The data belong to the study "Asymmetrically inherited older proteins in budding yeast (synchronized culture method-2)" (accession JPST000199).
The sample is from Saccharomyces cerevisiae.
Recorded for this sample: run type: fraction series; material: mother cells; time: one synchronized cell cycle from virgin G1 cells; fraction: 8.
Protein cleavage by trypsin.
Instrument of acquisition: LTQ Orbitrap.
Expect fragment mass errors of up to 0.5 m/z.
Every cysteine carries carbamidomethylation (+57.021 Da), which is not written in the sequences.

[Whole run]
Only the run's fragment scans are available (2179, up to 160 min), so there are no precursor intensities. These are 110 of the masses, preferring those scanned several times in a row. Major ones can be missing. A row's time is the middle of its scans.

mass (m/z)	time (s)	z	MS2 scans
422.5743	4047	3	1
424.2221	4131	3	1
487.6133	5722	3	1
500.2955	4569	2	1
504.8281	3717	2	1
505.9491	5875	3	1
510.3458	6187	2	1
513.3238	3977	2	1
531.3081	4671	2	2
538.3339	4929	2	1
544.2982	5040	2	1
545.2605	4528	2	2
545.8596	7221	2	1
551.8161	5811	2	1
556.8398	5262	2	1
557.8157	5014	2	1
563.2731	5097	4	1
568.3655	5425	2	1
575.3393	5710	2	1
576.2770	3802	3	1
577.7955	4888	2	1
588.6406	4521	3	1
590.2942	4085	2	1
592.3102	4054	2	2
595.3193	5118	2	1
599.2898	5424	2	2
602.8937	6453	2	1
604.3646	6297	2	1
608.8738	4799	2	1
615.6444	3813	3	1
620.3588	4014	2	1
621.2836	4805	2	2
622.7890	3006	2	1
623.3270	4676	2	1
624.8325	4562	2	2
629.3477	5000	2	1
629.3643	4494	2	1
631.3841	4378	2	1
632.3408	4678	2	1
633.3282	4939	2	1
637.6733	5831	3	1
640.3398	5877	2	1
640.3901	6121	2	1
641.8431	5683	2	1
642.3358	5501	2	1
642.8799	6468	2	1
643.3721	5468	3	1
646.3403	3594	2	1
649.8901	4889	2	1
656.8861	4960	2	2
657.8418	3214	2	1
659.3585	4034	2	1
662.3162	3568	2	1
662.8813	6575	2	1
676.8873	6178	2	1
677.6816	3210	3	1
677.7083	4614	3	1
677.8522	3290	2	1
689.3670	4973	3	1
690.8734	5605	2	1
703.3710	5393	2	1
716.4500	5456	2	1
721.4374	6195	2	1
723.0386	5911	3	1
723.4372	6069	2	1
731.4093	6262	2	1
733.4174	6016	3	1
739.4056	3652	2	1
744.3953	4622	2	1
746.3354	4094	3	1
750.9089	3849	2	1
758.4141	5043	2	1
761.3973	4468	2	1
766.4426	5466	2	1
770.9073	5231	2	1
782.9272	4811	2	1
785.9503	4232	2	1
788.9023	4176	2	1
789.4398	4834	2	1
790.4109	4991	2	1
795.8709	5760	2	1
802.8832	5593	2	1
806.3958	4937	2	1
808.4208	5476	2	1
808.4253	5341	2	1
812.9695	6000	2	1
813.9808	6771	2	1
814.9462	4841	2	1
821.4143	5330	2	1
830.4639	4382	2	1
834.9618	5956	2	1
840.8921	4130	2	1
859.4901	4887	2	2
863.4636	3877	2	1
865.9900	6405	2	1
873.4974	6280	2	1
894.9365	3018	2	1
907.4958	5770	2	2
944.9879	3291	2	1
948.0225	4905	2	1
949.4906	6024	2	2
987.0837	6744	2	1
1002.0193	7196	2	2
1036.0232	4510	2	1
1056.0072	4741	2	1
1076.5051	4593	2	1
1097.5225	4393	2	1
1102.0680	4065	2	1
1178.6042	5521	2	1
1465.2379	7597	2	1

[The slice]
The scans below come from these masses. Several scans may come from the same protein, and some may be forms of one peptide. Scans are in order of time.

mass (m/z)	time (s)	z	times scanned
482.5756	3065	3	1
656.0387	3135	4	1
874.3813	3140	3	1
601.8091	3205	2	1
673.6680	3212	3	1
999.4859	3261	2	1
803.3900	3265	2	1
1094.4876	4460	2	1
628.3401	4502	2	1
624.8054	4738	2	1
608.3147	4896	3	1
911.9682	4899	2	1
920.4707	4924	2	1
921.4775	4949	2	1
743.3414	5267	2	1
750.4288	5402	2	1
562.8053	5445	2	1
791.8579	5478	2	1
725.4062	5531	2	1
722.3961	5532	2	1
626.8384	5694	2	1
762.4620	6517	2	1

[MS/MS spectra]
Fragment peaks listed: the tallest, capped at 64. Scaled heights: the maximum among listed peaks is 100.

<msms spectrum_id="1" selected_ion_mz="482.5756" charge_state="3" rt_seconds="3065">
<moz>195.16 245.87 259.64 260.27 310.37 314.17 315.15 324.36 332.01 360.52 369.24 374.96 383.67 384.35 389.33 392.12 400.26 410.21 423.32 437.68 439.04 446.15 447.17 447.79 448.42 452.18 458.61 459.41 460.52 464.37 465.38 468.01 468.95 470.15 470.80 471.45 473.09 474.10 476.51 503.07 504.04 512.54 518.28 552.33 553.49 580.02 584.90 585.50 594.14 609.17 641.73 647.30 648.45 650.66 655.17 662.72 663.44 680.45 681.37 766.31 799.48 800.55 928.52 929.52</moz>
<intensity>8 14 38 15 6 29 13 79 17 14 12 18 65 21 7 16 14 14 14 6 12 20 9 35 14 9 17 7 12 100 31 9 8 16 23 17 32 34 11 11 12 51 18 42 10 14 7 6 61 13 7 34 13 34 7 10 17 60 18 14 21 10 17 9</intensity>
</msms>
Matched peaks: 195.16 (b2), 259.64 (b5^2+), 314.17 (b3-H2O), 324.36 (b6^2+), 332.01 (b3), 389.33 (b4), 400.26 (y6^2+), 518.28 (b5), 647.30 (b6 or b11^2+), 655.17 (y11^2+), 799.48 (y6), 800.55 (y6 isotope), 928.52 (y7), 929.52 (y7 isotope)
Match: HGHGEELQEYIK(+6), probability 90%
From: Monothiol glutaredoxin-6 (GRX6, Q12438)

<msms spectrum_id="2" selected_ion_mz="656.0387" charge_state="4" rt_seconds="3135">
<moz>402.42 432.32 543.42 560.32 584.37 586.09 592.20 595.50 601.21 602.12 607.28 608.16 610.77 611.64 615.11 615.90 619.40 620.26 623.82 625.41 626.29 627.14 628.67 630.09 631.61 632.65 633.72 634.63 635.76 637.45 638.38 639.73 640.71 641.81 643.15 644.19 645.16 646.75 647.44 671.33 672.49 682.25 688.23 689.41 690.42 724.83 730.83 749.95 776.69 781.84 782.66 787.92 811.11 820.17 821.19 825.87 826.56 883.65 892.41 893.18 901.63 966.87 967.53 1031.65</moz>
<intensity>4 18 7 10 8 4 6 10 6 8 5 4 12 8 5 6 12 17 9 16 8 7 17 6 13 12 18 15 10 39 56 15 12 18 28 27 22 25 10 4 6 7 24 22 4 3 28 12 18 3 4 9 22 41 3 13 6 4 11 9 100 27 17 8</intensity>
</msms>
Matched peaks: 432.32 (y4), 560.32 (y5), 646.75 (b12^2+), 671.33 (y6-H2O), 688.23 (b19^3+), 749.95 (b21^3+), 811.11 (b16-H2O^2+), 820.17 (b16^2+), 901.63 (b17^2+), 966.87 (b18^2+), 1031.65 (b19^2+)
Match: FESSINTHPHAADGSSYMEQGNNK, probability 99%
From: Exosome complex component SKI6 (SKI6, P46948)

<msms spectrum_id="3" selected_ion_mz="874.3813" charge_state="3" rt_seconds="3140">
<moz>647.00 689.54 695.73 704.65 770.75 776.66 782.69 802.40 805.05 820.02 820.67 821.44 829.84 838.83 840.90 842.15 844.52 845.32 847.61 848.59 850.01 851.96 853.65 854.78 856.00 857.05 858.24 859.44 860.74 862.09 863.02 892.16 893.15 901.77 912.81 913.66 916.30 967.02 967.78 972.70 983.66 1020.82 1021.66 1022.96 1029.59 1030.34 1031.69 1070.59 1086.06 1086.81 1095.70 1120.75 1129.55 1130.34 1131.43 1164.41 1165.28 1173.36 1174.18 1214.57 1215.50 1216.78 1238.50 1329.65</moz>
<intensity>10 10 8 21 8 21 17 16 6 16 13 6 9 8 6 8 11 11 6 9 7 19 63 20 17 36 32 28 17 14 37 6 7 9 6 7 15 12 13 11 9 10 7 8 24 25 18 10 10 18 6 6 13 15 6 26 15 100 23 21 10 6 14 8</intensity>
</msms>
Same neutral mass as scan 2, at another charge and at about the same time. Shared peaks include scan 2's b12^2+, b18^2+ and b19^2+.
Matched peaks: 647.00 (b12^2+), 805.05 (y15^2+), 853.65 (y16^2+), 912.81 (y17-H2O^2+), 916.30 (b8), 967.02 (b18^2+), 972.70 (y18^2+), 1029.59 (y19^2+), 1031.69 (b19^2+), 1086.06 (y20^2+), 1095.70 (b20^2+), 1129.55 (y21^2+), 1173.36 (y22^2+), 1214.57 (y11), 1215.50 (y11 isotope)
Match: FESSINTHPHAADGSSYMEQGNNK, probability 99%
From: Exosome complex component SKI6 (SKI6, P46948)

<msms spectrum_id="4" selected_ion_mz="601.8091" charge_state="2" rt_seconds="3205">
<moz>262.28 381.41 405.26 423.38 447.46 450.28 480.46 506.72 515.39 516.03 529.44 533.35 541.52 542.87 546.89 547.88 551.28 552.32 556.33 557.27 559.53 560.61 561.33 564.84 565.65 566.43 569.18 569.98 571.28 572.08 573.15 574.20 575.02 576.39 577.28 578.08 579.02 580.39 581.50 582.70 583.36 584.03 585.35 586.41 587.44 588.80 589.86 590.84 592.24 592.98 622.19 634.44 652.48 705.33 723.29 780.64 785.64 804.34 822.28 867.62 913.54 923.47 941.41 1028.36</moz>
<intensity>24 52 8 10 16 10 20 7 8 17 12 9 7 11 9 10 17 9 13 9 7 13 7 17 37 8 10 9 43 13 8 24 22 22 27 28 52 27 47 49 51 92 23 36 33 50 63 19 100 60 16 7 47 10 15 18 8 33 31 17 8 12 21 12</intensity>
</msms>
Matched peaks: 381.41 (y3), 405.26 (b4-H2O), 423.38 (b4), 480.46 (y4), 516.03 (y9^2+), 533.35 (b5-H2O), 551.28 (b5), 581.50 (y5), 592.98 (precursor-H2O^2+), 622.19 (b6), 634.44 (y6-H2O), 652.48 (y6), 705.33 (b7-H2O), 723.29 (b7), 780.64 (y7), 804.34 (b8-H2O), 822.28 (b8), 867.62 (y8)
Match: GDYSQATVLSR(+6), probability 99%
From: 26S proteasome regulatory subunit RPN5 (RPN5, Q12250)

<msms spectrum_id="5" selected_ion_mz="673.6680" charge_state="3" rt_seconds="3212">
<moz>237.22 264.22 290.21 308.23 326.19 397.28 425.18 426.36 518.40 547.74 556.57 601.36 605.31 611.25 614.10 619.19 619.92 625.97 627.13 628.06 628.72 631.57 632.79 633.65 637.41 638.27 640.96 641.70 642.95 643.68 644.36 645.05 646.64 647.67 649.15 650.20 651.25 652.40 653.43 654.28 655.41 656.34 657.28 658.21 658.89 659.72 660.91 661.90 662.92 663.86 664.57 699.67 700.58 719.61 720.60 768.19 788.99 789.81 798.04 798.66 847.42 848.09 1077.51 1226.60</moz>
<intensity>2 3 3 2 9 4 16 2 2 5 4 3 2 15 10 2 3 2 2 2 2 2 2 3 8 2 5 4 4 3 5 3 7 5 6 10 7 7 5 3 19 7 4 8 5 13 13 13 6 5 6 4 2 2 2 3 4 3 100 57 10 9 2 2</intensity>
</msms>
Matched peaks: 308.23 (b3-H2O), 326.19 (b3), 425.18 (b4), 426.36 (b4 isotope), 518.40 (y4), 556.57 (y9^2+), 611.25 (y16^3+), 614.10 (y10^2+), 798.04 (y14^2+), 847.42 (y15^2+), 1226.60 (y10)
Match: STHVPVGDDQSQHLELTR, probability 90%
From: Tryptophan--tRNA ligase, mitochondrial (MSW1, P04803)

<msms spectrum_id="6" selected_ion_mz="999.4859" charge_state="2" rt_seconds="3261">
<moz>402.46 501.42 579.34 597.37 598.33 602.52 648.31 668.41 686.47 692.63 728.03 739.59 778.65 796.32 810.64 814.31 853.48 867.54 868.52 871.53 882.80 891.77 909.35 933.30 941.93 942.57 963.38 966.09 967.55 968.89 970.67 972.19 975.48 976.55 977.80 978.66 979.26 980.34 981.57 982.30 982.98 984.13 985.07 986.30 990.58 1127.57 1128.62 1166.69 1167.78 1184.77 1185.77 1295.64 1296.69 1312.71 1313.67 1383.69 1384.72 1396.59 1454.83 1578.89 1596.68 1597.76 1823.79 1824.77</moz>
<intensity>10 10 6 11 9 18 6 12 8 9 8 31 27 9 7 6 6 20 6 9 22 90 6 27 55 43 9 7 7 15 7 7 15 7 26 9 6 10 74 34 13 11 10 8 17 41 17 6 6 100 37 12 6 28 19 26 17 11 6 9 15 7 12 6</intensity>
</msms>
Matched peaks: 402.46 (y3), 501.42 (y4), 597.37 (b6-H2O), 602.52 (y5), 668.41 (b7-H2O), 686.47 (b7), 692.63 (y13^2+), 728.03 (y14^2+), 739.59 (y6), 778.65 (y15^2+), 796.32 (b8-H2O), 810.64 (y7), 814.31 (b8), 853.48 (b9-H2O), 867.54 (y8), 868.52 (y8 isotope), 871.53 (b9), 891.77 (y17^2+), 941.93 (y18^2+), 990.58 (precursor-H2O^2+), 1127.57 (y10), 1128.62 (y10 isotope), 1166.69 (y11-H2O), 1167.78 (y11-NH3), 1184.77 (y11), 1185.77 (y11 isotope), 1295.64 (y12-NH3), 1296.69 (y12-NH3 isotope), 1312.71 (y12), 1313.67 (y12 isotope), 1383.69 (y13), 1384.72 (y13 isotope), 1396.59 (b14), 1454.83 (y14), 1578.89 (b16-H2O), 1596.68 (b16), 1597.76 (b16 isotope), 1823.79 (b18), 1824.77 (b18 isotope)
Match: DTPETAAQGPYGAHTVQVR, probability 99%
From: Putative mitochondrial carnitine O-acetyltransferase (YAT1, P80235)

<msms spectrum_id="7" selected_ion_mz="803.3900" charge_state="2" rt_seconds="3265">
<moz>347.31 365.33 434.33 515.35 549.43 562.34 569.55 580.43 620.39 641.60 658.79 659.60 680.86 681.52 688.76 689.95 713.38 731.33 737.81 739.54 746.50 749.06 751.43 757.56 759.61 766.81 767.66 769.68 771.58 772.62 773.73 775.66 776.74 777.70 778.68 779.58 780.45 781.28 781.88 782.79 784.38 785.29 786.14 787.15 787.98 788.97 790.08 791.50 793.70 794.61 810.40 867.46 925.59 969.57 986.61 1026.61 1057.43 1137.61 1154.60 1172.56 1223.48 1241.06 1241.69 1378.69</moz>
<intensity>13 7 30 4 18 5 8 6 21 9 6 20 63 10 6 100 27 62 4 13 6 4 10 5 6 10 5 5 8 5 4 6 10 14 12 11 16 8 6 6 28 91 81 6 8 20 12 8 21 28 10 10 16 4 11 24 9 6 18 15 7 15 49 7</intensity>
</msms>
Matched peaks: 347.31 (b3-H2O), 365.33 (b3), 434.33 (b4-H2O), 562.34 (b5-H2O), 580.43 (b5), 681.52 (b6), 689.95 (y12^2+), 713.38 (b13^2+), 739.54 (y6), 746.50 (y13^2+), 794.61 (precursor-H2O^2+), 810.40 (y7), 867.46 (b8), 925.59 (y8), 1026.61 (y9), 1137.61 (y10-NH3), 1154.60 (y10), 1241.69 (y11), 1378.69 (y12)
Match: NIHSQTDALADQMR(+6), probability 99%
From: Phosphatidylinositol 4-kinase PIK1 (PIK1, P39104)

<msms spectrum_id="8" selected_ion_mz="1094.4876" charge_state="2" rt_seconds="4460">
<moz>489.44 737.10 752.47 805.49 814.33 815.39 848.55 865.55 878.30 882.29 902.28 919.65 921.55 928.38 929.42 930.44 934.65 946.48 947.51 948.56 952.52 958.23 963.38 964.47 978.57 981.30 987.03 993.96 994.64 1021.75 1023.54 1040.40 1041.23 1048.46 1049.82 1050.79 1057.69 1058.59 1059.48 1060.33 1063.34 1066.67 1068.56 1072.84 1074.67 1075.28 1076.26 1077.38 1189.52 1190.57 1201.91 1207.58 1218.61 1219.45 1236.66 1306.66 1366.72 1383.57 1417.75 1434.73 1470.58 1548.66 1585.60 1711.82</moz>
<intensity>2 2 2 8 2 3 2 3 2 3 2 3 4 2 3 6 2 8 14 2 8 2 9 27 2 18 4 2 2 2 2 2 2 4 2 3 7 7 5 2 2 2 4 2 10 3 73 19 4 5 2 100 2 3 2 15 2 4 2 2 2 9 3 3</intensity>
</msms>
Matched peaks: 805.49 (y7), 865.55 (b7-NH3), 882.29 (b7), 952.52 (y8), 963.38 (b8-H2O), 964.47 (b8-NH3), 981.30 (b8), 987.03 (y17^2+), 1023.54 (y9), 1189.52 (y11-H2O), 1190.57 (y11-NH3), 1207.58 (y11), 1218.61 (b11-H2O), 1219.45 (b11-NH3), 1236.66 (b11), 1306.66 (y12), 1383.57 (b12), 1417.75 (y13-NH3), 1434.73 (y13), 1548.66 (y14), 1585.60 (b14), 1711.82 (y15)
Match: NTNFYNQVPSAFSDNNNNK, probability 99%
From: ATPase histone chaperone YTA7 (YTA7, P40340)

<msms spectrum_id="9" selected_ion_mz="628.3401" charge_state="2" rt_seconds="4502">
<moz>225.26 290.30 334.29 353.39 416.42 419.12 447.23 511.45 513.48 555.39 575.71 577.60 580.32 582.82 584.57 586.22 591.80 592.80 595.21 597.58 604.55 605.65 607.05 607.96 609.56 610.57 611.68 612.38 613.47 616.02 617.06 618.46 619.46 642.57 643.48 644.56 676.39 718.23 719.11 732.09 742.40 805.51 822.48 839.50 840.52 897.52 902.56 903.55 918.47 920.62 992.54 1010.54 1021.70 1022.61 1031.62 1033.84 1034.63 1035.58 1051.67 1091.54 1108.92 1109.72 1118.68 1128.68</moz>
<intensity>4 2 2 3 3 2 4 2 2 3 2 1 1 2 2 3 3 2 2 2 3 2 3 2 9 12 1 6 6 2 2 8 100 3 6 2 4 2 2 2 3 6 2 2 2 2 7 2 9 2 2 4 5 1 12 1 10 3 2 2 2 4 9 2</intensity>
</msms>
Matched peaks: 225.26 (b2), 416.42 (y4), 580.32 (b5), 619.46 (precursor-H2O^2+), 676.39 (y6), 805.51 (y7), 840.52 (b7), 897.52 (b8), 918.47 (y8), 1010.54 (b9), 1031.62 (y9), 1109.72 (b10), 1118.68 (y10)
Match: HSLLEMEGIVK, probability 99%
From: Large ribosomal subunit protein uL11m (MRPL19, P53875)

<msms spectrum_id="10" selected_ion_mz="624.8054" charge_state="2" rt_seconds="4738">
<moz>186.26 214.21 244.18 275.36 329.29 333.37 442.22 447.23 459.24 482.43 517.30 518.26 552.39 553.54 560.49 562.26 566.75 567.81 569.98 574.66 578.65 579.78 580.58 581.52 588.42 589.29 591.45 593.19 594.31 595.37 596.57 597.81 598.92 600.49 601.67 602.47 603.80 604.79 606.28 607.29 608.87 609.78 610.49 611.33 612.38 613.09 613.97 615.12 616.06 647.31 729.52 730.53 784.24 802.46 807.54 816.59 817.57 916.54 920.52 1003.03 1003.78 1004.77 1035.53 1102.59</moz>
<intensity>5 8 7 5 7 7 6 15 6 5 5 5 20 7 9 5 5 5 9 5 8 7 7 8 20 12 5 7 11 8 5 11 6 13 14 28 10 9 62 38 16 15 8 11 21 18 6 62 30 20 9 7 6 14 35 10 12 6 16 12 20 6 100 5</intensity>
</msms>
Matched peaks: 186.26 (a2), 214.21 (b2), 329.29 (b3), 333.37 (y2), 442.22 (b4), 447.23 (y3), 518.26 (y8^2+), 560.49 (y4), 602.47 (b5), 647.31 (y5), 802.46 (b7), 807.54 (y6), 916.54 (b8), 920.52 (y7), 1035.53 (y8), 1102.59 (b9)
Match: NVDLCSINWK, probability 99%
From: Putative flavin carrier protein 3 (FLC3, P53121)

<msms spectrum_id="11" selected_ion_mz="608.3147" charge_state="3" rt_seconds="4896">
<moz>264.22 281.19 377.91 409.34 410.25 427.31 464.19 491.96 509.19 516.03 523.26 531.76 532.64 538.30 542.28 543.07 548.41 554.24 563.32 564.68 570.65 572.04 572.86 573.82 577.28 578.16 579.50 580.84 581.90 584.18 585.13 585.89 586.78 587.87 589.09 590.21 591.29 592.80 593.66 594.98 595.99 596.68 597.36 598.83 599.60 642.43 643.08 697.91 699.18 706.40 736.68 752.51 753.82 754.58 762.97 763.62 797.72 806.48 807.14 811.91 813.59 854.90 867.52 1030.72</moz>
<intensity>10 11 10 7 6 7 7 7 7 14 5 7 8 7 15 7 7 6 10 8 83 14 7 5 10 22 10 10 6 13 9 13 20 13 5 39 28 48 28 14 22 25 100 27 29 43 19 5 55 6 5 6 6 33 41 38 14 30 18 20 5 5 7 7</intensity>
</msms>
Matched peaks: 281.19 (b3-H2O), 377.91 (y6^2+), 427.31 (b4), 491.96 (y8^2+), 523.26 (b5-NH3), 542.28 (y9^2+), 570.65 (y15^3+), 592.80 (y10^2+), 594.98 (b11-H2O^2+), 642.43 (y11^2+), 699.18 (y12^2+), 754.58 (y6), 762.97 (y13^2+), 806.48 (y14^2+), 854.90 (y15^2+)
Match: NPSQIVTTLDHDIQNK, probability 99%
From: Homoaconitase, mitochondrial (LYS4, P49367)

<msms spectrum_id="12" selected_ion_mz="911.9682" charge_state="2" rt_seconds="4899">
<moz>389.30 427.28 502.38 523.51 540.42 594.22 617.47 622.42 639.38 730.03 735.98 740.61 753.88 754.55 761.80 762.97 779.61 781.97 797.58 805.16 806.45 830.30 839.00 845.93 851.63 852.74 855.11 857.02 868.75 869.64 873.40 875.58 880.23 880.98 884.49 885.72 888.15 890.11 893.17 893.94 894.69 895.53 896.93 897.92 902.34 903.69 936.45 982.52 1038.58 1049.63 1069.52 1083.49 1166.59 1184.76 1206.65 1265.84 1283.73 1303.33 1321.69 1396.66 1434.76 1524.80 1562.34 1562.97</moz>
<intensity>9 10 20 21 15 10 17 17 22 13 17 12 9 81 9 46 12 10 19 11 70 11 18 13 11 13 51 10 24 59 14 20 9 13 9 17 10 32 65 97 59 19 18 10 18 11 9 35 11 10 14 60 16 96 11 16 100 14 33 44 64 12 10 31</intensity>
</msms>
Same neutral mass as scan 11, in a different charge state and at about the same time. The peaks in common include scan 11's b4, y6, y13^2+, y14^2+ and y15^2+.
Matched peaks: 389.30 (y3), 427.28 (b4), 502.38 (y4), 540.42 (b5), 617.47 (y5), 622.42 (b6-NH3), 639.38 (b6), 740.61 (b7), 754.55 (y6), 762.97 (y13^2+), 806.45 (y14^2+), 855.11 (y15^2+), 869.64 (y7), 936.45 (b9-H2O), 982.52 (y8), 1069.52 (b10), 1083.49 (y9), 1166.59 (y10-H2O), 1184.76 (y10), 1206.65 (b11), 1283.73 (y11), 1321.69 (b12), 1396.66 (y12), 1434.76 (b13), 1524.80 (y13), 1562.97 (b14)
Match: NPSQIVTTLDHDIQNK, probability 99%
From: Homoaconitase, mitochondrial (LYS4, P49367)

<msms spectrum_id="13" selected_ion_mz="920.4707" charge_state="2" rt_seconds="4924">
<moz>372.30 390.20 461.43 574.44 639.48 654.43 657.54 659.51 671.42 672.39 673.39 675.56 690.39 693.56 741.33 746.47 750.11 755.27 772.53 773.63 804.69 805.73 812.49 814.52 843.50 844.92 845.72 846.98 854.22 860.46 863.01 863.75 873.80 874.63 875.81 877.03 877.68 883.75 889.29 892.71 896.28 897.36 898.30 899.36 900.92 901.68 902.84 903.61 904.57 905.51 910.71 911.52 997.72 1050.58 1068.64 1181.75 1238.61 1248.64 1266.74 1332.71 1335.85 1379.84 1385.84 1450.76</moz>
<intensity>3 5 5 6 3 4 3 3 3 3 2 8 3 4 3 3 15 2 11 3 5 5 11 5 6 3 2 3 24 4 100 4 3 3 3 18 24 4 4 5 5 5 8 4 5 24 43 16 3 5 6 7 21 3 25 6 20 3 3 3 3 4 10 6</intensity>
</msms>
Matched peaks: 372.30 (y3-H2O), 390.20 (y3), 461.43 (y4), 657.54 (y6-H2O), 659.51 (b6), 675.56 (y6), 693.56 (y13^2+), 750.11 (y14^2+), 772.53 (b7), 773.63 (b7 isotope), 812.49 (y7), 814.52 (y15^2+), 843.50 (b8), 854.22 (y16-H2O^2+), 863.01 (y16^2+), 911.52 (precursor-H2O^2+), 997.72 (y9), 1050.58 (y10-H2O), 1068.64 (y10), 1181.75 (y11), 1238.61 (y12 or a12), 1248.64 (b12-H2O), 1266.74 (b12), 1379.84 (b13), 1385.84 (y13), 1450.76 (b14)
Match: DPELFGLAANHTLASQR, probability 99%
From: Glucan endo-1,3-beta-D-glucosidase 2 (ACF2, Q12168)

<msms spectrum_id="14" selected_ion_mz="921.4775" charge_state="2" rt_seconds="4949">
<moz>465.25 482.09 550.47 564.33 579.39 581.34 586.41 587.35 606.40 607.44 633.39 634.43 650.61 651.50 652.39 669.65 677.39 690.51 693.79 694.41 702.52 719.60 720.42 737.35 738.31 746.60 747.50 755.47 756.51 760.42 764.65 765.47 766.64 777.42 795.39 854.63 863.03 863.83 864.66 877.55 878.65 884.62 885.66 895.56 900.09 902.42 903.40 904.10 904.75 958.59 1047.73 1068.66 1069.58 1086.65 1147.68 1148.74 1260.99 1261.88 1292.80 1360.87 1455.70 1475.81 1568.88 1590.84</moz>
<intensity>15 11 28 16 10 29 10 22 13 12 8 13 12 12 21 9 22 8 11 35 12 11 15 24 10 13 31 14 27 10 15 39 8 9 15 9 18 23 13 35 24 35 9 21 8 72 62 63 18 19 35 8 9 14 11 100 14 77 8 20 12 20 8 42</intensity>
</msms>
Matched peaks: 465.25 (b4-NH3), 564.33 (b5-NH3), 581.34 (b5), 587.35 (b10^2+), 669.65 (y5), 677.39 (b6-NH3), 694.41 (b6), 756.51 (y6), 777.42 (b7-H2O), 795.39 (b7), 884.62 (y7), 885.66 (y7 isotope), 958.59 (b8), 1047.73 (y8), 1068.66 (b9-H2O), 1069.58 (b9-NH3), 1086.65 (b9), 1148.74 (y9), 1261.88 (y10), 1360.87 (y11), 1475.81 (y12), 1590.84 (y13)
Match: NHDDVITYQSLYIVR(+6), probability 99%
From: Protein transport protein SEC24 (SEC24, P40482)

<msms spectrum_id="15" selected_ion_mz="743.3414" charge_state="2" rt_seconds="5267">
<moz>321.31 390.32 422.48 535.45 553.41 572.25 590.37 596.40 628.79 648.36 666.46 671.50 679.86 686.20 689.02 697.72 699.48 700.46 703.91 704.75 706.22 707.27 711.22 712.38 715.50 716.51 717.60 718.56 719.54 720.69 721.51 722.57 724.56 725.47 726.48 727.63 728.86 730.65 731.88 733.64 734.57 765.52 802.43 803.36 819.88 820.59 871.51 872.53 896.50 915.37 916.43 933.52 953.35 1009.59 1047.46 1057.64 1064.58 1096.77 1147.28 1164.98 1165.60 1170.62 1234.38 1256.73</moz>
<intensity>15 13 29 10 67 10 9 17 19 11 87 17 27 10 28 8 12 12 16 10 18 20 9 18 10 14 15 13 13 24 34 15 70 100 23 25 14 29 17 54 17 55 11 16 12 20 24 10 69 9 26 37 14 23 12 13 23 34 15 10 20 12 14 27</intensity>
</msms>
Matched peaks: 321.31 (y3), 390.32 (b3), 422.48 (y4), 553.41 (y5), 572.25 (b5-H2O), 590.37 (b5), 666.46 (y6), 721.51 (b6), 722.57 (b6 isotope), 765.52 (y7), 802.43 (b7-H2O), 803.36 (b7-NH3), 820.59 (b7), 896.50 (y8), 916.43 (b8-NH3), 933.52 (b8), 1009.59 (y9), 1047.46 (b9-NH3), 1064.58 (b9), 1096.77 (y10), 1165.60 (b10), 1256.73 (y11)
Match: NDCSLMVLMTSSK, probability 99%
From: Ribosome biogenesis protein RPF2 (RPF2, P36160)

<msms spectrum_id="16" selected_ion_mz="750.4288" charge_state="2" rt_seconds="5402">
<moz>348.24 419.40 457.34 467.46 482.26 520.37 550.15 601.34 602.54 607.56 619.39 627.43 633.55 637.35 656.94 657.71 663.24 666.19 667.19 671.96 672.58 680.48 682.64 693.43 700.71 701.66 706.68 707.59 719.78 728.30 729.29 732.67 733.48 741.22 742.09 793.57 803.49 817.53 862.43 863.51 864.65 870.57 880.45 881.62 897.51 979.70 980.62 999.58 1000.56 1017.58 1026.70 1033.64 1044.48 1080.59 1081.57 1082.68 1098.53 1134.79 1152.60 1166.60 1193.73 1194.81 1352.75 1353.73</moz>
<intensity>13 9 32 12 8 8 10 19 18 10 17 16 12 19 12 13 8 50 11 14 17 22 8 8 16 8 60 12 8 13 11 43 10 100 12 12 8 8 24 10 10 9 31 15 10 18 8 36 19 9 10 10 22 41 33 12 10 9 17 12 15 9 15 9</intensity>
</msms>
Matched peaks: 550.15 (b5), 619.39 (b6-H2O), 637.35 (b6), 693.43 (y13^2+), 706.68 (y7), 707.59 (y7 isotope), 741.22 (precursor-H2O^2+), 793.57 (b7), 862.43 (y8), 863.51 (y8 isotope), 864.65 (b8), 1033.64 (y10-NH3), 1193.73 (b11-NH3), 1194.81 (b11-NH3 isotope), 1352.75 (b13), 1353.73 (b13 isotope)
Match: LYTATSRAAFKAAK via the M+1 peak, probability 45%
From: ATP synthase subunit beta, mitochondrial (ATP2, P00830), if the peptide is right

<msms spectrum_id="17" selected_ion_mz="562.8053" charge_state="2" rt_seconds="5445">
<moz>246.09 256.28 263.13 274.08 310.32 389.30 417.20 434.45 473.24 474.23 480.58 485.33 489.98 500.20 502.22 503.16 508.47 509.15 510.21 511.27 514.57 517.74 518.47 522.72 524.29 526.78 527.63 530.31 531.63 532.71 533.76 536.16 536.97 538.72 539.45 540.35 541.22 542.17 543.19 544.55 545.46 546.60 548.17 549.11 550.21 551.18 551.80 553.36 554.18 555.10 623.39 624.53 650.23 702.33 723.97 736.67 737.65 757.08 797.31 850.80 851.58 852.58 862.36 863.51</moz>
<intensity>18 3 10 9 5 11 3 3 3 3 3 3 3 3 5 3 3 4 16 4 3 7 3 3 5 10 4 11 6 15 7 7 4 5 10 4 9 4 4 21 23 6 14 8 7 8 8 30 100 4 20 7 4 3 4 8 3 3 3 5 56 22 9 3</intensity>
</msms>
Matched peaks: 246.09 (a2), 274.08 (b2), 310.32 (y2), 389.30 (b3), 502.22 (b4), 510.21 (y4), 511.27 (y4 isotope), 554.18 (precursor-H2O^2+), 623.39 (y5), 624.53 (y5 isotope), 702.33 (b6), 736.67 (y6), 737.65 (y6 isotope), 851.58 (y7), 852.58 (y7 isotope)
Match: CIDILSIYK, probability 99%
From: Ubiquitin carboxyl-terminal hydrolase 4 (DOA4, P32571)

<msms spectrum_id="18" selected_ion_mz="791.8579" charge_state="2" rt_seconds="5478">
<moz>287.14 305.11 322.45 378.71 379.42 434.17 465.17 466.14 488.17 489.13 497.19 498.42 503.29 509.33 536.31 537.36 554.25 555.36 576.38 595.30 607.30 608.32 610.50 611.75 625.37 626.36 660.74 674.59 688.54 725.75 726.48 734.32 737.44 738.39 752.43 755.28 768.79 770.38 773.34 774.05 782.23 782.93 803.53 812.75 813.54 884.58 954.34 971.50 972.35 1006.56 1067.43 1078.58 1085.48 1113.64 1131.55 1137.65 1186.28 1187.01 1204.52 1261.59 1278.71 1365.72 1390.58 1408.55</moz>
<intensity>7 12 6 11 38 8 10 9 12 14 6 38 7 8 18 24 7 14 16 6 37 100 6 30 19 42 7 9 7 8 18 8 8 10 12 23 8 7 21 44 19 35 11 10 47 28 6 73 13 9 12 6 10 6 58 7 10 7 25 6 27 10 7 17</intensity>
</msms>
Matched peaks: 287.14 (b3-H2O), 305.11 (b3), 434.17 (b4-H2O), 498.42 (y4), 595.30 (b5-NH3), 674.59 (y12-H2O^2+), 726.48 (y6), 770.38 (b7), 782.93 (precursor-H2O^2+), 813.54 (y7), 884.58 (y8), 954.34 (b9-H2O), 971.50 (y9), 1067.43 (b10-H2O), 1085.48 (b10), 1113.64 (y10-H2O), 1131.55 (y10), 1261.59 (y11-NH3), 1278.71 (y11), 1365.72 (y12)
Match: CGSFCSASDILGFR(+6), probability 99%
From: Nucleoporin NUP170 (NUP170, P38181)

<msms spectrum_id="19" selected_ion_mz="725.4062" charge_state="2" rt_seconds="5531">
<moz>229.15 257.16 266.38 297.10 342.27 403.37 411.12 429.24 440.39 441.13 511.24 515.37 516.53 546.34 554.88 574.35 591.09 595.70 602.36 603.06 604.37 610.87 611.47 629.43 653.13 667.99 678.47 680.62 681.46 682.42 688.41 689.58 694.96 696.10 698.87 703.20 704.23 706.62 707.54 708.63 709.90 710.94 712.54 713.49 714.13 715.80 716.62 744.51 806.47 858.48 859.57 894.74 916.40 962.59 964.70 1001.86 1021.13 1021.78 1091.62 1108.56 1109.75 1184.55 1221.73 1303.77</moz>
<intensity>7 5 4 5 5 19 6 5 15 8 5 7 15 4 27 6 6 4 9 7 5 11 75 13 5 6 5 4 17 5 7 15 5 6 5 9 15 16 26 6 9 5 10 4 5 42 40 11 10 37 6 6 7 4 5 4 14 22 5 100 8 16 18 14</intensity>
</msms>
Matched peaks: 229.15 (b2), 266.38 (y2), 342.27 (b3), 403.37 (y3), 411.12 (b4-H2O), 429.24 (b4), 516.53 (y4), 554.88 (y9^2+), 574.35 (b5-H2O), 602.36 (y10-H2O^2+), 611.47 (y5-H2O or y10^2+), 629.43 (y5), 667.99 (y11^2+), 678.47 (a6), 688.41 (b6-H2O), 706.62 (b6), 744.51 (y6), 858.48 (y7), 859.57 (y7 isotope), 916.40 (b8-H2O), 1021.78 (y8), 1091.62 (y9-NH3), 1108.56 (y9), 1109.75 (y9 isotope), 1184.55 (b10), 1221.73 (y10)
Match: DIISYNDIIHLK(+6), probability 99%
From: Nucleoporin NUP170 (NUP170, P38181)

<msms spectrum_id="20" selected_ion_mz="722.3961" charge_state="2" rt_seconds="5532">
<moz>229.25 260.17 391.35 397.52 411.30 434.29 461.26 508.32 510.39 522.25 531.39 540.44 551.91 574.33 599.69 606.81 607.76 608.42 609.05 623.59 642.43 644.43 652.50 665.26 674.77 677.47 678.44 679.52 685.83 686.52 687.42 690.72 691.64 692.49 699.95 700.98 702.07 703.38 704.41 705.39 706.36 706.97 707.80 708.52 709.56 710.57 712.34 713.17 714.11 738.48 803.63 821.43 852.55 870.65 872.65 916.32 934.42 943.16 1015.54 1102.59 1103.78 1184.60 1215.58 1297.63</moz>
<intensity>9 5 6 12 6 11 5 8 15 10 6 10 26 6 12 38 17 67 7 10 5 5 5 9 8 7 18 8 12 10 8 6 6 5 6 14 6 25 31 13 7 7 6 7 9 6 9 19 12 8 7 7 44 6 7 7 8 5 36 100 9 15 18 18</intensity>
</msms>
Compared with scan 19, this peptide measures about 6.02 Da lighter. The peaks in common include scan 19's b2, b6 and b10. Shifted by that mass: scan 19's y2 to 260.17, y4 to 510.39, y5 to 623.59, y6 to 738.48, y7 to 852.55.
Matched peaks: 229.25 (b2), 260.17 (y2), 411.30 (b4-H2O), 508.32 (y8^2+), 510.39 (y4), 551.91 (y9^2+), 574.33 (b5-H2O), 608.42 (y10^2+), 623.59 (y5), 706.36 (b6), 738.48 (y6), 821.43 (b7), 852.55 (y7), 916.32 (b8-H2O), 934.42 (b8), 1015.54 (y8), 1102.59 (y9), 1103.78 (y9 isotope), 1184.60 (b10), 1215.58 (y10), 1297.63 (b11)
Match: DIISYNDIIHLK, probability 99%
From: Nucleoporin NUP170 (NUP170, P38181)

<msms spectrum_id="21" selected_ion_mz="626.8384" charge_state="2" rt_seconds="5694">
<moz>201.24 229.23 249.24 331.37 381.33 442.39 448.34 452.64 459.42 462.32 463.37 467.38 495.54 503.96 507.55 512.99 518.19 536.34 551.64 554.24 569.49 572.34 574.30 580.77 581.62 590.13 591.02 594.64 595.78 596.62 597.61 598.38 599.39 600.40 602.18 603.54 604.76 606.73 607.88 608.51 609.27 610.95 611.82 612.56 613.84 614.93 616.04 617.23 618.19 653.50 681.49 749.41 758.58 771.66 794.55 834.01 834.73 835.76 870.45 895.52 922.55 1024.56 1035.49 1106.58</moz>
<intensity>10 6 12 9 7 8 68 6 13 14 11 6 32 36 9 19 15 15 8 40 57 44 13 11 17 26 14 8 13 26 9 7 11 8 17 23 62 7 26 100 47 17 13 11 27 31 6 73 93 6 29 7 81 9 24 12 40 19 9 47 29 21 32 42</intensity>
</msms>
Matched peaks: 201.24 (a2 or y2-NH3), 229.23 (b2), 331.37 (y3), 442.39 (y4-NH3), 448.34 (y7^2+), 459.42 (y4), 467.38 (a4), 495.54 (b4), 512.99 (y8^2+), 569.49 (y9^2+), 572.34 (y5), 618.19 (precursor-H2O^2+), 653.50 (a5), 681.49 (b5), 758.58 (y6), 794.55 (b6), 895.52 (y7), 922.55 (b7), 1024.56 (y8), 1035.49 (b8), 1106.58 (b9)
Match: DLEHWLQLAK, probability 99%
From: Ribonucleases P/MRP protein subunit POP1 (POP1, P41812)

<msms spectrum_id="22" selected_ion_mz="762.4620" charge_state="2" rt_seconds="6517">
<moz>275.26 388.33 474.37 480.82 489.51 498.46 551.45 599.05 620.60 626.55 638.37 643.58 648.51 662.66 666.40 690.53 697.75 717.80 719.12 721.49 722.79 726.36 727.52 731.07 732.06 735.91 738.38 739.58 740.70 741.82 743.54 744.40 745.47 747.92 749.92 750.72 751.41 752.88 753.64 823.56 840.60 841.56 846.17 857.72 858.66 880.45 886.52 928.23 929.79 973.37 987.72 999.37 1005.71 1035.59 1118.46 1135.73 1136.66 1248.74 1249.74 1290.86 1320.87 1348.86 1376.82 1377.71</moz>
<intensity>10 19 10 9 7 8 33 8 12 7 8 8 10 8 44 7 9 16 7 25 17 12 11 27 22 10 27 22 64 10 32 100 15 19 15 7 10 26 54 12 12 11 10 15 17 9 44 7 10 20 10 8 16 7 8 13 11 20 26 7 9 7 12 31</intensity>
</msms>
Matched peaks: -
Match: none found

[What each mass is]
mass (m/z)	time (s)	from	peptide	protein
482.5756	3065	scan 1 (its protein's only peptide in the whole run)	HGHGEELQEYIK(+6)	GRX6 (rests on one peptide)
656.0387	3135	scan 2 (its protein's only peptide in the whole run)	FESSINTHPHAADGSSYMEQGNNK	SKI6 (rests on one peptide)
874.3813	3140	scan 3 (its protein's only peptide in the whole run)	FESSINTHPHAADGSSYMEQGNNK	SKI6 (rests on one peptide)
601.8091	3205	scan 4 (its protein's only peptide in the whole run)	GDYSQATVLSR(+6)	RPN5 (rests on one peptide)
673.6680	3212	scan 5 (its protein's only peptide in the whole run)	STHVPVGDDQSQHLELTR	MSW1 (rests on one peptide)
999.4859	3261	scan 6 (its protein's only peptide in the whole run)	DTPETAAQGPYGAHTVQVR	YAT1 (rests on one peptide)
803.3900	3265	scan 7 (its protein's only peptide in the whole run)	NIHSQTDALADQMR(+6)	PIK1 (rests on one peptide)
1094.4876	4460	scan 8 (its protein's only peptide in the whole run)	NTNFYNQVPSAFSDNNNNK	YTA7 (rests on one peptide)
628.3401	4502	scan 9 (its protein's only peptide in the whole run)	HSLLEMEGIVK	MRPL19 (rests on one peptide)
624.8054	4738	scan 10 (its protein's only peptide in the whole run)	NVDLCSINWK	FLC3 (rests on one peptide)
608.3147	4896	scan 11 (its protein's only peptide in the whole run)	NPSQIVTTLDHDIQNK	LYS4 (rests on one peptide)
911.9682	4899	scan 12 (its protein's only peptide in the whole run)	NPSQIVTTLDHDIQNK	LYS4 (rests on one peptide)
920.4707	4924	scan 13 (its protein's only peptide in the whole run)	DPELFGLAANHTLASQR	ACF2 (rests on one peptide)
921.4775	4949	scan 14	NHDDVITYQSLYIVR(+6)	SEC24
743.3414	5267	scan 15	NDCSLMVLMTSSK	RPF2
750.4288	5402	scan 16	LYTATSRAAFKAAK via the M+1 peak (only a guess)	ATP2, if the peptide is right
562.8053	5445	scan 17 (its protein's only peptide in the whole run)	CIDILSIYK	DOA4 (rests on one peptide)
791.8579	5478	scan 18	CGSFCSASDILGFR(+6)	NUP170
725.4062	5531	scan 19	DIISYNDIIHLK(+6)	NUP170
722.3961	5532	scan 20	DIISYNDIIHLK	NUP170
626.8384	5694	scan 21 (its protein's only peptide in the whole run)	DLEHWLQLAK	POP1 (rests on one peptide)
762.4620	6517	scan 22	no label	-

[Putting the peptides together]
- Scans 18, 19 and 20: 2 peptides of Nucleoporin NUP170 (NUP170, P38181). These scans cover residues 992-1005 and 1464-1475 of its 1502 residues.